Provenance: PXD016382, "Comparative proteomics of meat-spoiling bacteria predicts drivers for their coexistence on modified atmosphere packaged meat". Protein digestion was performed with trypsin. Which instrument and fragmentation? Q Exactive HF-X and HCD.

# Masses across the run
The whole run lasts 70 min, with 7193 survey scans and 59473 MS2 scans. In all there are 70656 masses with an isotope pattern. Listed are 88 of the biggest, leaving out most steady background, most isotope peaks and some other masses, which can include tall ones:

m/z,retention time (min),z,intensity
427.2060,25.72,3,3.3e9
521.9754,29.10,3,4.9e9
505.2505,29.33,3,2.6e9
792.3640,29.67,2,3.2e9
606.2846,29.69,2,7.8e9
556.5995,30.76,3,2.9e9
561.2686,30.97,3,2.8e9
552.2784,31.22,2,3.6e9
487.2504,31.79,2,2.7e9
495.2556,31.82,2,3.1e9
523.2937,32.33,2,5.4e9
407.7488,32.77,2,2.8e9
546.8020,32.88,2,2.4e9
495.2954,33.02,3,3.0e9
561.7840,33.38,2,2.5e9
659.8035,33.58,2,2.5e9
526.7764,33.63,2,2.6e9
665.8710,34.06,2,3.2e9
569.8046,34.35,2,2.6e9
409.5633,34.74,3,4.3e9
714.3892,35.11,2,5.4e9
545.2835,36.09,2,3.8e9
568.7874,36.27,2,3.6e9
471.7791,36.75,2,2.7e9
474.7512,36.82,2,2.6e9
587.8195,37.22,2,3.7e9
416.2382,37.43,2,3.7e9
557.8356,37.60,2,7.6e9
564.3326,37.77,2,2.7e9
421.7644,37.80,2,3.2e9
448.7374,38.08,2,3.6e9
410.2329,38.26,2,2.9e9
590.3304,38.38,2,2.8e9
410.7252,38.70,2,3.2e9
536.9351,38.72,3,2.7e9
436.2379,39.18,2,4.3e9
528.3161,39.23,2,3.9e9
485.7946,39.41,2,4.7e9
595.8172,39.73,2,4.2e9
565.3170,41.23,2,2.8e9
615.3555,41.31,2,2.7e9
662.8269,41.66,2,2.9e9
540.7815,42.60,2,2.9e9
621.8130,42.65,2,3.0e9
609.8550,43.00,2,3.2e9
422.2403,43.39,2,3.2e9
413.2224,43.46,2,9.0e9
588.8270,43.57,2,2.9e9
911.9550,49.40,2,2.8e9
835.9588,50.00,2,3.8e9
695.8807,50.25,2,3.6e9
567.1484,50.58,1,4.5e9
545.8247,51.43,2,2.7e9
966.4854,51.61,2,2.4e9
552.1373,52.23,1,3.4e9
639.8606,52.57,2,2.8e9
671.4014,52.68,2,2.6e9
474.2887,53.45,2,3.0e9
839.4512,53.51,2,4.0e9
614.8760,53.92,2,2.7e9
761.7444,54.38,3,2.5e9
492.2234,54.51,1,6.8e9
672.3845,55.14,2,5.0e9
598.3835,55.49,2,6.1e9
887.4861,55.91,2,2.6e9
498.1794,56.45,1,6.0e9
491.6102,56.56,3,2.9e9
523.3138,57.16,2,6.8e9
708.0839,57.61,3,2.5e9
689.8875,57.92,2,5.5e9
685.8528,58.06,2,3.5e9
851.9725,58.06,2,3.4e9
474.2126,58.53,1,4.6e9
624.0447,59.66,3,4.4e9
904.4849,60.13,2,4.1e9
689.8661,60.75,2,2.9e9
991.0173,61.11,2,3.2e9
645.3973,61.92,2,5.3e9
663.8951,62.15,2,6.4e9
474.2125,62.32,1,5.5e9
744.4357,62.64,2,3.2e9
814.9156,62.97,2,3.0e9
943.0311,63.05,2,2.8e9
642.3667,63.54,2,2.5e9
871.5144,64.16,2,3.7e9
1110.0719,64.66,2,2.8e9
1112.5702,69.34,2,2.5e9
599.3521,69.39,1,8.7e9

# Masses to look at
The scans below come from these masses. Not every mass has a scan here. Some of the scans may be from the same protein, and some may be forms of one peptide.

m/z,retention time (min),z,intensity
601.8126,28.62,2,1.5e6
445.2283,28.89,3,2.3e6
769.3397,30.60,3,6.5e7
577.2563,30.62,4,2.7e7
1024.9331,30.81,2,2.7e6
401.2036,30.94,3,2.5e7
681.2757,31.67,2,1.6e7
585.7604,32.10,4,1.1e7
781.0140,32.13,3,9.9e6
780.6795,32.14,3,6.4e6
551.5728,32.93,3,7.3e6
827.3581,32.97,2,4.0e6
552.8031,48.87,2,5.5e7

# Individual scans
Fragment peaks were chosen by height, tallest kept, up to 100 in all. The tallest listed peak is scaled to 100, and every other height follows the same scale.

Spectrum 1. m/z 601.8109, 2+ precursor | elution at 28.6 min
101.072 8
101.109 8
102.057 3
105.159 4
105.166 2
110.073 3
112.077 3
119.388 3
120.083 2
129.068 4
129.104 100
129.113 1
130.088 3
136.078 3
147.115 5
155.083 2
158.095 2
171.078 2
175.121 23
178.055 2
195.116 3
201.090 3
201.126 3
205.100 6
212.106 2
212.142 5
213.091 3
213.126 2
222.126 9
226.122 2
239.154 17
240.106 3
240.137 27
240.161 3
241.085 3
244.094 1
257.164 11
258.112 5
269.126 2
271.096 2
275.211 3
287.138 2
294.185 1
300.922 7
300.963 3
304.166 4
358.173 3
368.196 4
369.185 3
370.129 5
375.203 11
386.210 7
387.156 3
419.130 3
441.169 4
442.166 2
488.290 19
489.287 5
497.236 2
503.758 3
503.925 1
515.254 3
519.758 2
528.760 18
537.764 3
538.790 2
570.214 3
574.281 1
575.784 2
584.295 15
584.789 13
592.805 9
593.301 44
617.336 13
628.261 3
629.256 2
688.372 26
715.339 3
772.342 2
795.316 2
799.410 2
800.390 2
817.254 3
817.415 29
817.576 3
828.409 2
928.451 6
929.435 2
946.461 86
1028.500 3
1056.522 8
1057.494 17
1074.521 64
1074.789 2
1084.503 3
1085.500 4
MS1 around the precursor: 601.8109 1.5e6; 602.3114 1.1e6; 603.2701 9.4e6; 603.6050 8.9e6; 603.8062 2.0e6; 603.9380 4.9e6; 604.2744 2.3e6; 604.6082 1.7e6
Proposed peptide: KQEEAELAER
Estimated probability: 0.99
Other contenders: nothing close
Fragment ions: y(1) = 175.12, y(2) = 304.17, y(3) = 375.20, y(4) = 488.29, y(5) = 617.34, y(6) = 688.37, y(7) = 817.42, y(8) = 946.46, y(9) = 1074.52, y(9)^2 = 537.76, b(2) = 257.16, b(3) = 386.21, b(4) = 515.25, b(6) = 715.34, b(6)^2 = 358.17, b(9) = 1028.50, y(1)-17 = 158.10, y(2)-17 = 287.14, y(7)-18 = 799.41, y(7)-17 = 800.39, y(8)-18 = 928.45, y(8)-17 = 929.44, y(9)-17 = 1057.49, y(9)-18^2 = 528.76, b(2)-18 = 239.15, b(2)-17 = 240.14, b(3)-18 = 368.20, b(3)-17 = 369.19, a(1) = 101.11, precursor-18^2 = 592.81, precursor-17^2 = 593.30, int EA = 201.09, int QE = 258.11, int QEE = 387.16, imm. Q = 101.07, imm. E = 102.06

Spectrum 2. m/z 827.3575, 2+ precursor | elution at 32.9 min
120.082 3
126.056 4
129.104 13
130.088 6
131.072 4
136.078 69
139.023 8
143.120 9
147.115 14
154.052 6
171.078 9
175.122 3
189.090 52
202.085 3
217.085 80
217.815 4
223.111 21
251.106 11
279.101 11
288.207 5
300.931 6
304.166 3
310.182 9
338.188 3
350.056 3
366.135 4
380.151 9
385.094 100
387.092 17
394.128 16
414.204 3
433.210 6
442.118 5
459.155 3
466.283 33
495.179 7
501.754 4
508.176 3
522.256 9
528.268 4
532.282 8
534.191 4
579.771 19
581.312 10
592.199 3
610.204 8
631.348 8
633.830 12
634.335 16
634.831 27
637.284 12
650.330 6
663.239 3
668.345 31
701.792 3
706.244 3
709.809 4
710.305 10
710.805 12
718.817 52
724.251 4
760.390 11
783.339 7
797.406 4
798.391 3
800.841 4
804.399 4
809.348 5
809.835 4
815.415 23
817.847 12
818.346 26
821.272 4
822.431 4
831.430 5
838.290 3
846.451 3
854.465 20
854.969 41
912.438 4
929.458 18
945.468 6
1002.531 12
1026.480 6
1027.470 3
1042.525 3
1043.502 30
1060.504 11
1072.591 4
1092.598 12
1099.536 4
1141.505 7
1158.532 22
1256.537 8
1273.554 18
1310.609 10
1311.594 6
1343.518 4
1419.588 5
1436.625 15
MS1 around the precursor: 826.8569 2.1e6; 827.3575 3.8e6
Proposed peptide: SEYDDNNFSDRYK picked at isotope +1
Estimated probability: 0.99
Other contenders: nothing close
Fragment ions: y(1) = 147.12, y(2) = 310.18, y(3) = 466.28, y(4) = 581.31, y(5) = 668.35, y(6) = 815.42, y(7) = 929.46, y(8) = 1043.50, y(8)^2 = 522.26, y(9) = 1158.53, y(9)^2 = 579.77, y(10) = 1273.55, y(10)^2 = 637.28, y(11) = 1436.63, y(11)^2 = 718.82, y(12)^2 = 783.34, b(2) = 217.09, b(3) = 380.15, b(4) = 495.18, b(5) = 610.20, b(6) = 724.25, b(7) = 838.29, b(11) = 1343.52, y(1)-18 = 129.10, y(1)-17 = 130.09, y(5)-18 = 650.33, y(6)-18 = 797.41, y(6)-17 = 798.39, y(7)-17 = 912.44, y(8)-17 = 1026.48, y(9)-17 = 1141.51, y(10)-17 = 1256.54, y(11)-17 = 1419.59, y(11)-18^2 = 709.81, y(11)-17^2 = 710.31, b(5)-18 = 592.20, b(6)-18 = 706.24, b(7)-17 = 821.27, a(2) = 189.09, precursor-18^2 = 817.85, precursor-17^2 = 818.35, int YD-28 = 251.11, int YD = 279.10, int YDD = 394.13, int DDNN = 459.16, int YDDN = 508.18, imm. F = 120.08, imm. Y = 136.08, y(11)-17^2 isotope = 710.81

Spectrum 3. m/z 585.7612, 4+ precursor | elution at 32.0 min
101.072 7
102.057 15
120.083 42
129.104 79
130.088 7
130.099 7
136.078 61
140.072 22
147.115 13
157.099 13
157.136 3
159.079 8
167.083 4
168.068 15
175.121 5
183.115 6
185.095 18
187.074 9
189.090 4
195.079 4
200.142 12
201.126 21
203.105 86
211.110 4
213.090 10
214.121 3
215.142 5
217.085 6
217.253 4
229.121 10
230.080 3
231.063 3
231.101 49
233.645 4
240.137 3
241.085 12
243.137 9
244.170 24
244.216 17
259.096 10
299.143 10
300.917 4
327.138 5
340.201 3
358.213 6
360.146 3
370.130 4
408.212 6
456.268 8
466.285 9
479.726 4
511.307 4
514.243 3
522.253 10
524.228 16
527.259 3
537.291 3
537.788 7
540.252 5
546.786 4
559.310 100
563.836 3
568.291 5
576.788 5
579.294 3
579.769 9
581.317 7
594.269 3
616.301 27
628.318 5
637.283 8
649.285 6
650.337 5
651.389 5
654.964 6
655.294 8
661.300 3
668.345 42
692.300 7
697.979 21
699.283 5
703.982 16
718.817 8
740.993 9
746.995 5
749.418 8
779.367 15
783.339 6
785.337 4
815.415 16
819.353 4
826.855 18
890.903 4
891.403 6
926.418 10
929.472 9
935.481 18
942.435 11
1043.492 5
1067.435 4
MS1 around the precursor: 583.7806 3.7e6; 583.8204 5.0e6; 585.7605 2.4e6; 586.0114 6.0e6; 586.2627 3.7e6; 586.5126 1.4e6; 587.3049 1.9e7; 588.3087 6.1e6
Proposed peptide: TEEEAKSEYDDNNFSDRYK
Estimated probability: 0.99
Other contenders: nothing close
Fragment ions: y(1) = 147.12, y(3) = 466.29, y(3)^2 = 233.65, y(4) = 581.32, y(5) = 668.35, y(6) = 815.42, y(6)^2 = 408.21, y(8)^2 = 522.25, y(9)^2 = 579.77, y(10)^2 = 637.28, y(11)^2 = 718.82, y(12)^2 = 783.34, y(13)^2 = 826.86, y(14)^2 = 890.90, y(14)^3 = 594.27, y(15)^2 = 926.42, y(17)^3 = 703.98, y(18)^3 = 747.00, b(2) = 231.10, b(3) = 360.15, y(1)-18 = 129.10, y(1)-17 = 130.09, y(5)-18 = 650.34, b(2)-18 = 213.09, a(2) = 203.11, imm. E = 102.06, imm. F = 120.08, imm. Y = 136.08, y(14)^2 isotope = 891.40

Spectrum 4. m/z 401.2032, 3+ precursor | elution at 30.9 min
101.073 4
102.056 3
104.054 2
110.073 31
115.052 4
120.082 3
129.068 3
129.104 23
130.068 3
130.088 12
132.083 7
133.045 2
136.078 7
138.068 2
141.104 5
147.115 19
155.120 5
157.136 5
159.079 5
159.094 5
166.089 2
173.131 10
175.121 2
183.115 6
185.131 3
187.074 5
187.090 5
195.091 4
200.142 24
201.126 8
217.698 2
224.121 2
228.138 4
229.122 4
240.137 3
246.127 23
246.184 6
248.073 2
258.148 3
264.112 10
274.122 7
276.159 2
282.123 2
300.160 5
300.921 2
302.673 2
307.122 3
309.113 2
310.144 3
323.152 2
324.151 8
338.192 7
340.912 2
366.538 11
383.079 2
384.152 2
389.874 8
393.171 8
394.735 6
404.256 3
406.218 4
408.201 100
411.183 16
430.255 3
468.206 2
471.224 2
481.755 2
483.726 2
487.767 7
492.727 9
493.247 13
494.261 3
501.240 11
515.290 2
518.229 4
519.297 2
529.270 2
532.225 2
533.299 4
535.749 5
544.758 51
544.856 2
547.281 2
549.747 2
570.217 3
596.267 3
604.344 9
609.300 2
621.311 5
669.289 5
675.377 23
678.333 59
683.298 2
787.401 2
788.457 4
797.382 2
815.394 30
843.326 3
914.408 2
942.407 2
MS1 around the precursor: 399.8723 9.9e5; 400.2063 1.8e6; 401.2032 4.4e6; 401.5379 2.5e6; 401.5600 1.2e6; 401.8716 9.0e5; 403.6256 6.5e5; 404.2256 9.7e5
Proposed peptide: ISWHGQSC(+57.02)VK
Estimated probability: 0.99
Other contenders: nothing close
Fragment ions: y(1) = 147.12, y(2) = 246.18, y(3) = 406.22, y(4) = 493.25, y(5) = 621.31, y(6) = 678.33, y(7) = 815.39, y(7)^2 = 408.20, y(8)^2 = 501.24, y(9)^2 = 544.76, b(2) = 201.13, y(1)-18 = 129.10, y(1)-17 = 130.09, y(7)-18 = 797.38, y(8)-17^2 = 492.73, y(9)-18^2 = 535.75, b(2)-18 = 183.12, a(2) = 173.13, int HG = 195.09, int SW-28 = 246.13, int SC(+57.02) = 248.07, int SW = 274.12, int HGQ = 323.15, int WH = 324.15, int SWH-18 = 393.17, int SWH = 411.18, int SWHG = 468.21, imm. Q = 101.07, imm. H = 110.07, imm. C(cam) = 133.05, imm. W = 159.09
Probable second peptide in the scan: NIDAIAAEKEK, 3+, precursor 401.23. Ions: b(2) = 228.14, y(2) = 276.16, y(3) = 404.26, y(4) = 533.30, y(6) = 675.38, y(7) = 788.46

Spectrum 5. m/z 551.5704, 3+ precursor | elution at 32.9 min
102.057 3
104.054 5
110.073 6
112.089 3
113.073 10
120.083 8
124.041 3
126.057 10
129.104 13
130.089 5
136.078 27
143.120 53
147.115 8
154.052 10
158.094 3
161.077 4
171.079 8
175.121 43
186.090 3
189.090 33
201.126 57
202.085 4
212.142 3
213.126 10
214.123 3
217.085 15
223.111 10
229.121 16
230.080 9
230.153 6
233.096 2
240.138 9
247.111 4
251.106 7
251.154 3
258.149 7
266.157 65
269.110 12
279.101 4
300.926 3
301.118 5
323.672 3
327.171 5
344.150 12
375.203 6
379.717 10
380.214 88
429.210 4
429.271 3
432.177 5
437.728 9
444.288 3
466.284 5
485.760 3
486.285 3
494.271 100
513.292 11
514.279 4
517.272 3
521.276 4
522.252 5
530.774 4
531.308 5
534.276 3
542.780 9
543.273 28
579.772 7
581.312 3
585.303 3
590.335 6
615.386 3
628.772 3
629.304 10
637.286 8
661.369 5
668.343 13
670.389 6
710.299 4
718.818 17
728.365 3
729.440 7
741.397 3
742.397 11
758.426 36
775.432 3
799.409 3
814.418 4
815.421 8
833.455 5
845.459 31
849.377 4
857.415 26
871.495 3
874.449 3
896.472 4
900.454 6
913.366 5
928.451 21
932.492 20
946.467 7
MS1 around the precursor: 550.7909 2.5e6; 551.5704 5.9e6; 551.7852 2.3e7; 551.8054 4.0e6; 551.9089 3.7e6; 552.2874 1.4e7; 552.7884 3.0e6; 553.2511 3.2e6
Relative to scan 3, the neutral mass is about 687.33 Da lighter. Shared peaks include scan 3's y(3), y(4), y(5), y(6), y(8)^2, y(9)^2, y(10)^2 and y(11)^2.
Proposed peptide: SEYDDNNFSDRYK
Estimated probability: 0.90
Other contenders: nothing close
Fragment ions: y(1) = 147.12, y(3) = 466.28, y(4) = 581.31, y(5) = 668.34, y(6) = 815.42, y(8)^2 = 522.25, y(9)^2 = 579.77, y(10)^2 = 637.29, y(11)^2 = 718.82, b(2) = 217.09, y(1)-18 = 129.10, y(1)-17 = 130.09, y(10)-17^2 = 628.77, y(11)-17^2 = 710.30, a(2) = 189.09, imm. E = 102.06, imm. R-17 = 112.09, imm. F = 120.08, imm. Y = 136.08
Probable second peptide in the scan: DIDLDRAER, 2+, precursor 551.78. Ions: y(1) = 175.12, b(2) = 229.12, b(3) = 344.15, y(3) = 375.20, y(4) = 531.31, b(6) = 728.37, b(7) = 799.41, y(7) = 874.45, b(8) = 928.45

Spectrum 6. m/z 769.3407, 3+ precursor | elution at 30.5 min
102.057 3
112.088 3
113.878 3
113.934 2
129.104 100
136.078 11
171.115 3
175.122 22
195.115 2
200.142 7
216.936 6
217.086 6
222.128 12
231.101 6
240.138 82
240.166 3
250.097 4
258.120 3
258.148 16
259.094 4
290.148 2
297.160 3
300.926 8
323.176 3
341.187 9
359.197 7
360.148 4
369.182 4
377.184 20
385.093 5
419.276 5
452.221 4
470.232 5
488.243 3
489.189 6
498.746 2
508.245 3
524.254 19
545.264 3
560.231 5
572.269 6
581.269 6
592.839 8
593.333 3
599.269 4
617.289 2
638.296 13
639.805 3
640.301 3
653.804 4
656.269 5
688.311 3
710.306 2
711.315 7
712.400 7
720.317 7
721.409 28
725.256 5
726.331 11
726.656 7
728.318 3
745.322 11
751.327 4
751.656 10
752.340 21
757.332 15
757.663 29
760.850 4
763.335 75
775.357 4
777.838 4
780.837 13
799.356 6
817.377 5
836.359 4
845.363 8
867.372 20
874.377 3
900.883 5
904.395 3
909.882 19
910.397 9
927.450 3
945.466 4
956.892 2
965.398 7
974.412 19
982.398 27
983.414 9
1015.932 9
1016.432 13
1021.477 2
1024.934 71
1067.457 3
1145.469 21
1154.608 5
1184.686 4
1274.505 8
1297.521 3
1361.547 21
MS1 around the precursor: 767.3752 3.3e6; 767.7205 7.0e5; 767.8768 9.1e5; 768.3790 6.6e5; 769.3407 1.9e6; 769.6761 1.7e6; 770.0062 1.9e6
Proposed peptide: EKTEEEAKSEYDDNNFSDR
Estimated probability: 0.99
Other contenders: nothing close
Fragment ions: y(1) = 175.12, y(2) = 290.15, y(3) = 377.18, y(4) = 524.25, y(5) = 638.30, y(6) = 752.34, y(7) = 867.37, y(8) = 982.40, y(9) = 1145.47, y(10) = 1274.51, y(11) = 1361.55, y(12)^2 = 745.32, y(13)^2 = 780.84, y(14)^2 = 845.36, y(15)^2 = 909.88, y(16)^2 = 974.41, y(17)^2 = 1024.93, b(2) = 258.15, b(3) = 359.20, b(4) = 488.24, b(5) = 617.29, b(7) = 817.38, b(8) = 945.47, b(10)^2 = 581.27, b(12)^2 = 720.32, b(13)^2 = 777.84, b(16)^2 = 965.40, y(3)-17 = 360.15, y(14)-18^2 = 836.36, y(15)-18^2 = 900.88, y(17)-18^2 = 1015.93, y(17)-17^2 = 1016.43, b(2)-18 = 240.14, b(3)-18 = 341.19, b(4)-18 = 470.23, b(5)-18 = 599.27, b(6)-18 = 728.32, b(7)-18 = 799.36, b(8)-18 = 927.45, b(9)-17^2 = 508.25, b(10)-18^2 = 572.27, b(11)-18^2 = 653.80, b(12)-18^2 = 711.32, b(16)-17^2 = 956.89, a(1) = 102.06, precursor-18^3 = 763.34, int AK = 200.14, int SE = 217.09, int TE = 231.10, int EE = 259.09, int TEEE = 489.19, imm. R-17 = 112.09, imm. Y = 136.08

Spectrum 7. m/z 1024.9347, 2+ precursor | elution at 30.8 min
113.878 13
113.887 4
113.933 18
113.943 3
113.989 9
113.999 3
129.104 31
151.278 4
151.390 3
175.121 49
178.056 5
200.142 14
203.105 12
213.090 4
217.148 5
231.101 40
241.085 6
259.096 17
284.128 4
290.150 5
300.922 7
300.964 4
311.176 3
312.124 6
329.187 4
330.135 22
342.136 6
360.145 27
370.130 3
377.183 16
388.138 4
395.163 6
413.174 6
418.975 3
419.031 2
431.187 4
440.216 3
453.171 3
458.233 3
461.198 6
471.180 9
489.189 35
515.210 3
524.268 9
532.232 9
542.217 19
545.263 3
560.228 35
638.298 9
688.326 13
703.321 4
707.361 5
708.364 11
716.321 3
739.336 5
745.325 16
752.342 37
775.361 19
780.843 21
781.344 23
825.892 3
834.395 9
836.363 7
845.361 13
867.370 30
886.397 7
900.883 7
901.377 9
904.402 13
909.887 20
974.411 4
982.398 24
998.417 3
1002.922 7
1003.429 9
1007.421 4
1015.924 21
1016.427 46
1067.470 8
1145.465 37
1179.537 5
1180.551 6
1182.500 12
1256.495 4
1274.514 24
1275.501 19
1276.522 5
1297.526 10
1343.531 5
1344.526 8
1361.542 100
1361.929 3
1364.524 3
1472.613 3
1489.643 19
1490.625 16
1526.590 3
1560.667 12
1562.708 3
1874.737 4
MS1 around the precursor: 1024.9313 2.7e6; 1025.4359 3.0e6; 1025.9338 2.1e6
Against scan 6, this peptide measures about 257.15 Da lighter. The peaks in common include scan 6's y(9), y(10), y(11), y(12)^2, y(13)^2, y(14)^2, y(15)^2 and y(16)^2. Shifted by that mass: that scan's b(4) to 231.10 (b(2) here), b(5) to 360.15 (b(3) here), b(7) to 560.23 (b(5) here), b(8) to 688.33 (b(6) here).
Proposed peptide: TEEEAKSEYDDNNFSDR
Estimated probability: 0.99
Other contenders: nothing close
Fragment ions: y(1) = 175.12, y(2) = 290.15, y(3) = 377.18, y(5) = 638.30, y(6) = 752.34, y(7) = 867.37, y(8) = 982.40, y(9) = 1145.47, y(10) = 1274.51, y(11) = 1361.54, y(12) = 1489.64, y(12)^2 = 745.33, y(13) = 1560.67, y(13)^2 = 780.84, y(14)^2 = 845.36, y(15)^2 = 909.89, y(16)^2 = 974.41, b(2) = 231.10, b(3) = 360.15, b(4) = 489.19, b(5) = 560.23, b(6) = 688.33, b(7) = 775.36, b(8) = 904.40, b(9) = 1067.47, b(10) = 1182.50, b(11) = 1297.53, b(16) = 1874.74, y(10)-18 = 1256.50, y(11)-18 = 1343.53, y(11)-17 = 1344.53, y(12)-17 = 1472.61, y(14)-18^2 = 836.36, y(15)-18^2 = 900.88, y(15)-17^2 = 901.38, b(2)-18 = 213.09, b(3)-18 = 342.14, b(4)-18 = 471.18, b(5)-18 = 542.22, b(8)-18 = 886.40, a(2) = 203.11, a(4) = 461.20, a(5) = 532.23, precursor-18^2 = 1015.92, precursor-17^2 = 1016.43, int AK = 200.14, int EE-18 = 241.09, int EE = 259.10, int EAK-18 = 311.18, int EEA-18 = 312.12, int EAK = 329.19, int EEA = 330.14, int EEE-18 = 370.13, int EEE = 388.14, int EEAK = 458.23, y(13)^2 isotope = 781.34

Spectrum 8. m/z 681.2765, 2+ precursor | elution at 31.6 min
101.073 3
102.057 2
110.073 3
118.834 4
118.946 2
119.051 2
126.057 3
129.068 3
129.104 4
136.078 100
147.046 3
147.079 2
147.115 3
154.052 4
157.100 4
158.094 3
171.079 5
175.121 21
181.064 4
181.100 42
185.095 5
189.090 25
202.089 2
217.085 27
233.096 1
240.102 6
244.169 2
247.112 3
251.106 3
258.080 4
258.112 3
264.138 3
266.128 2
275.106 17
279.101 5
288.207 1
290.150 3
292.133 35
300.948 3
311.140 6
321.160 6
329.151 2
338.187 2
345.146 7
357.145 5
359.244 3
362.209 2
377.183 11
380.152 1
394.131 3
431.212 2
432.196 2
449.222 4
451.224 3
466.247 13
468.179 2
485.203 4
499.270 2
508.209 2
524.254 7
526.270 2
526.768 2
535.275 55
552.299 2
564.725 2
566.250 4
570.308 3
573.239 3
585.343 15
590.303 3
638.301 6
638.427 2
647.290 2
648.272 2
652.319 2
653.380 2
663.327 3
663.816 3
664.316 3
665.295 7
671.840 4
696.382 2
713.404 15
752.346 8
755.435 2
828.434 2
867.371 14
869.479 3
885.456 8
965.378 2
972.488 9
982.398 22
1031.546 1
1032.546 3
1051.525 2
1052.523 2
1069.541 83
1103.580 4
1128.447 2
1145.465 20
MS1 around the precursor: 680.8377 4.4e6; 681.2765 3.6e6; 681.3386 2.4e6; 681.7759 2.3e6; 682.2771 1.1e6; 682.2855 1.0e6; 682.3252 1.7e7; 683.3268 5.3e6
Against scan 5, the neutral mass is about 291.15 Da lighter. Shared peaks include that scan's b(2). Moved by the same mass, divided by the ion's charge: that scan's y(5) to 377.18 (y(3) here), y(11)^2 to 573.24 (y(9)^2 here).
Proposed peptide: SEYDDNNFSDR
Estimated probability: 0.99
Other contenders: nothing close
Fragment ions: y(1) = 175.12, y(2) = 290.15, y(3) = 377.18, y(4) = 524.25, y(5) = 638.30, y(6) = 752.35, y(7) = 867.37, y(8) = 982.40, y(9) = 1145.47, y(9)^2 = 573.24, b(2) = 217.09, b(3) = 380.15, y(1)-17 = 158.09, y(5)-17^2 = 311.14, y(8)-17 = 965.38, y(9)-17 = 1128.45, y(9)-17^2 = 564.73, a(2) = 189.09, int YDD = 394.13, imm. E = 102.06, imm. Y = 136.08
Probable second peptide in the scan: YQPSGDQPEAIR, 2+, precursor 680.84. Ions: y(2) = 288.21, b(2) = 292.13, y(3) = 359.24, y(5) = 585.34, b(6) = 648.27, y(6) = 713.40, y(7) = 828.43, y(8) = 885.46, y(9) = 972.49, y(10) = 1069.54

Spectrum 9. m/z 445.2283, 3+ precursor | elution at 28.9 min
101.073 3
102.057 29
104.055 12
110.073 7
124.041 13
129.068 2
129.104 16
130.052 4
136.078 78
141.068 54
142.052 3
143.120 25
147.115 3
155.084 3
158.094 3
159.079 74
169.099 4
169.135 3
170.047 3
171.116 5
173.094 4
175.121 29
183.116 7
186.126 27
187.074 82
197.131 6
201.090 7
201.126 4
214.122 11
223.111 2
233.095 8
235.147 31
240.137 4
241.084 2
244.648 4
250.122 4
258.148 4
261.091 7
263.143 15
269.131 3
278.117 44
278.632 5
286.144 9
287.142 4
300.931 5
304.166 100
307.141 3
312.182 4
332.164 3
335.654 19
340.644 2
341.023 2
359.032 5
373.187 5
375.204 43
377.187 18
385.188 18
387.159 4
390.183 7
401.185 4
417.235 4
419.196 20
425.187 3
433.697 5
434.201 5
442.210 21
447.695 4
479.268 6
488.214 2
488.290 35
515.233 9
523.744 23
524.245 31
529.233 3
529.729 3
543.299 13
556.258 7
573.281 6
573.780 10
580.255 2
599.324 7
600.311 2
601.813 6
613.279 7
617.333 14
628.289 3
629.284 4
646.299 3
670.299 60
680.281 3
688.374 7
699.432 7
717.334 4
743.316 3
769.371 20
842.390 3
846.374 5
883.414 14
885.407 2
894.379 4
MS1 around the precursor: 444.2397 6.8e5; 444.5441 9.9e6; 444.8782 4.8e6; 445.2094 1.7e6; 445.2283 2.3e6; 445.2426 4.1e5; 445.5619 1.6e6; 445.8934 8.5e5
Compared with scan 1, this peptide measures about 131.06 Da heavier. Recurring here: that scan's y(1), y(2), y(3), y(4), y(5) and y(6). Shifted by that mass: that scan's b(4) to 646.30 (b(5) here).
Proposed peptide: MKQEEAELAER
Estimated probability: 0.90
Other contenders: nothing close
Fragment ions: y(1) = 175.12, y(2) = 304.17, y(3) = 375.20, y(4) = 488.29, y(4)^2 = 244.65, y(5) = 617.33, y(6) = 688.37, y(10)^2 = 601.81, b(5) = 646.30, b(6) = 717.33, b(7) = 846.37, y(1)-17 = 158.09, y(2)-17 = 287.14, y(5)-18 = 599.32, y(5)-17 = 600.31, b(4)-18^2 = 250.12, b(5)-18 = 628.29, int QEE = 387.16, imm. Q = 101.07, imm. E = 102.06, imm. M = 104.06

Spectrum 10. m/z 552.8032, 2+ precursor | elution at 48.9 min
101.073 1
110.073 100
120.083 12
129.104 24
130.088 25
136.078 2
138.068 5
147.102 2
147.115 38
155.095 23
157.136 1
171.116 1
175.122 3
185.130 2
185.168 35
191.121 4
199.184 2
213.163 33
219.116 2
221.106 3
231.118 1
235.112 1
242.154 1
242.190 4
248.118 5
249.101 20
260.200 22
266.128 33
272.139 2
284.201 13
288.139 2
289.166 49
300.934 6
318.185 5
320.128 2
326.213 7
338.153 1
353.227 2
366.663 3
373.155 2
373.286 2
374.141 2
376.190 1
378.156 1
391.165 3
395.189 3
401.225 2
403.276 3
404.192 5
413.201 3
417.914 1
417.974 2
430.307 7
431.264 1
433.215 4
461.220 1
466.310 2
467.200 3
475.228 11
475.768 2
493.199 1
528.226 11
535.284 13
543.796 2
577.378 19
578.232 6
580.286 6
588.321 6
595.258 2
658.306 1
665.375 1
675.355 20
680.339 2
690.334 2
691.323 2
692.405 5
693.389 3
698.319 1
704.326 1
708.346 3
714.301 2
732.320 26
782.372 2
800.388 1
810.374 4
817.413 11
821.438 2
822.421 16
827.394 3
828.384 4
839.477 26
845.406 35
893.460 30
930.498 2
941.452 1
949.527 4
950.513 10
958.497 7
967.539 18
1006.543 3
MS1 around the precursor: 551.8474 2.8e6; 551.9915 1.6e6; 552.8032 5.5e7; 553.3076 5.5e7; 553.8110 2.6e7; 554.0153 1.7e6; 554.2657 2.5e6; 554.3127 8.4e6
Proposed peptide: HQFDFGLIK
Estimated probability: 0.99
Other contenders: nothing close
Fragment ions: y(1) = 147.12, y(2) = 260.20, y(3) = 373.29, y(4) = 430.31, y(5) = 577.38, y(6) = 692.41, y(7) = 839.48, y(8) = 967.54, b(2) = 266.13, b(3) = 413.20, b(4) = 528.23, b(5)^2 = 338.15, b(6) = 732.32, b(6)^2 = 366.66, b(7) = 845.41, b(8) = 958.50, y(1)-18 = 129.10, y(1)-17 = 130.09, y(2)-18 = 242.19, y(8)-18 = 949.53, y(8)-17 = 950.51, b(2)-18 = 248.12, b(2)-17 = 249.10, b(3)-18 = 395.19, b(7)-18 = 827.39, b(7)-17 = 828.38, a(6) = 704.33, a(7) = 817.41, a(8) = 930.50, precursor-18^2 = 543.80, int GL = 171.12, int GLI = 284.20, int FGL = 318.19, int DFG = 320.13, int QFD = 391.17, int DFGL = 433.22, int FDFG = 467.20, imm. Q = 101.07, imm. H = 110.07, imm. F = 120.08

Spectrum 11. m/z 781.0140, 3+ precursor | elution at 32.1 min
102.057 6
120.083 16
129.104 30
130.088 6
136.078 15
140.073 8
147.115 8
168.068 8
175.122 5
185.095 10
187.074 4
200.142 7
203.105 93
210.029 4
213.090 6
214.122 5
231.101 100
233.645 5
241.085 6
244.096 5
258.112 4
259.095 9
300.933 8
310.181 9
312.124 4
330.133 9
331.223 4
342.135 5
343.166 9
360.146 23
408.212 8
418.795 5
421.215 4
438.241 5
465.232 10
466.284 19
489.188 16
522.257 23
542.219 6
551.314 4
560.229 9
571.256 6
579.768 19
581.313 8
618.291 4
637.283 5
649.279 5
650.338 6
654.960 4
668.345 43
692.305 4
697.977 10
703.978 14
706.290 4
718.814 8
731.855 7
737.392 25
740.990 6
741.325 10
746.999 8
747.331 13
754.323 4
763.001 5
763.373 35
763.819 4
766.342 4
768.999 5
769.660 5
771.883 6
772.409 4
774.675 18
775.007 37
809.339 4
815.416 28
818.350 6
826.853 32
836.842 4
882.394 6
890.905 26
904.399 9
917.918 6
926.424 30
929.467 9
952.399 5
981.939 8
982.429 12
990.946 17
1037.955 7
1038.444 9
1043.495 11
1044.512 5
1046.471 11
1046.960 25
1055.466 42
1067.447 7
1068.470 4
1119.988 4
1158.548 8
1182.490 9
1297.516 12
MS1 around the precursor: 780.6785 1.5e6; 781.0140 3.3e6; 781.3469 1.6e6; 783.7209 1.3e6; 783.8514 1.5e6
Proposed peptide: TEEEAKSEYDDNNFSDRYK picked at isotope +1
Estimated probability: 0.99
Other contenders: nothing close
Fragment ions: y(1) = 147.12, y(2) = 310.18, y(3) = 466.28, y(3)^2 = 233.65, y(4) = 581.31, y(5) = 668.35, y(6) = 815.42, y(6)^2 = 408.21, y(7) = 929.47, y(7)^2 = 465.23, y(8) = 1043.50, y(8)^2 = 522.26, y(9) = 1158.55, y(9)^2 = 579.77, y(10)^2 = 637.28, y(11)^2 = 718.81, y(13)^2 = 826.85, y(14)^2 = 890.91, y(15)^2 = 926.42, y(16)^2 = 990.95, y(17)^2 = 1055.47, y(17)^3 = 703.98, y(18)^2 = 1119.99, y(18)^3 = 747.00, b(2) = 231.10, b(3) = 360.15, b(4) = 489.19, b(5) = 560.23, b(8) = 904.40, b(10) = 1182.49, b(11) = 1297.52, b(12)^2 = 706.29, b(14)^2 = 836.84, y(1)-18 = 129.10, y(1)-17 = 130.09, y(5)-18 = 650.34, y(9)-17^2 = 571.26, y(13)-17^2 = 818.35, y(14)-17^2 = 882.39, y(15)-17^2 = 917.92, y(16)-18^2 = 981.94, y(16)-17^2 = 982.43, y(17)-18^2 = 1046.47, y(17)-17^2 = 1046.96, b(2)-18 = 213.09, b(3)-18 = 342.14, b(5)-18 = 542.22, a(2) = 203.11, precursor-18^3 = 774.68, precursor-17^3 = 775.01, int AK = 200.14, int EE-18 = 241.09, int EE = 259.10, int EEA-18 = 312.12, int EEA = 330.13, imm. E = 102.06, imm. F = 120.08, imm. Y = 136.08, y(18)^3 isotope = 747.33

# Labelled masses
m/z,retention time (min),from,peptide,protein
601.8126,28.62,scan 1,KQEEAELAER,ftsH
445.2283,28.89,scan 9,MKQEEAELAER,ftsH
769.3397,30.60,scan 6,EKTEEEAKSEYDDNNFSDR,ftsH
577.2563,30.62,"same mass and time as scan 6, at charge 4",EKTEEEAKSEYDDNNFSDR,ftsH
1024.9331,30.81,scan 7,TEEEAKSEYDDNNFSDR,ftsH
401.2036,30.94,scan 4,ISWHGQSC(+57.02)VK,UPF0173 metal-dependent hydrolase CKN69_12345 (A0A5F0MD53)
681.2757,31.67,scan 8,SEYDDNNFSDR,ftsH
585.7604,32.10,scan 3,TEEEAKSEYDDNNFSDRYK,ftsH
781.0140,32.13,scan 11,TEEEAKSEYDDNNFSDRYK picked at isotope +1,ftsH
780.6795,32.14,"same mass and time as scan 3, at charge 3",TEEEAKSEYDDNNFSDRYK,ftsH
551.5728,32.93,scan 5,SEYDDNNFSDRYK,ftsH
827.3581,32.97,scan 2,SEYDDNNFSDRYK picked at isotope +1,ftsH
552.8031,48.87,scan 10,HQFDFGLIK,UPF0173 metal-dependent hydrolase CKN69_12345 (A0A5F0MD53)

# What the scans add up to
- Scans 1, 2, 3, 5, 6, 7, 8, 9 and 11: 7 peptides of ATP-dependent zinc metalloprotease FtsH (ftsH, A0A4R9CGJ7). These scans cover residues 666-676 and 704-724 of its 724 residues.
- Scans 4 and 10: 2 peptides of UPF0173 metal-dependent hydrolase CKN69_12345 (CKN69_12345, A0A5F0MD53). These scans cover residues 3-12 and 95-103 of its 226 residues.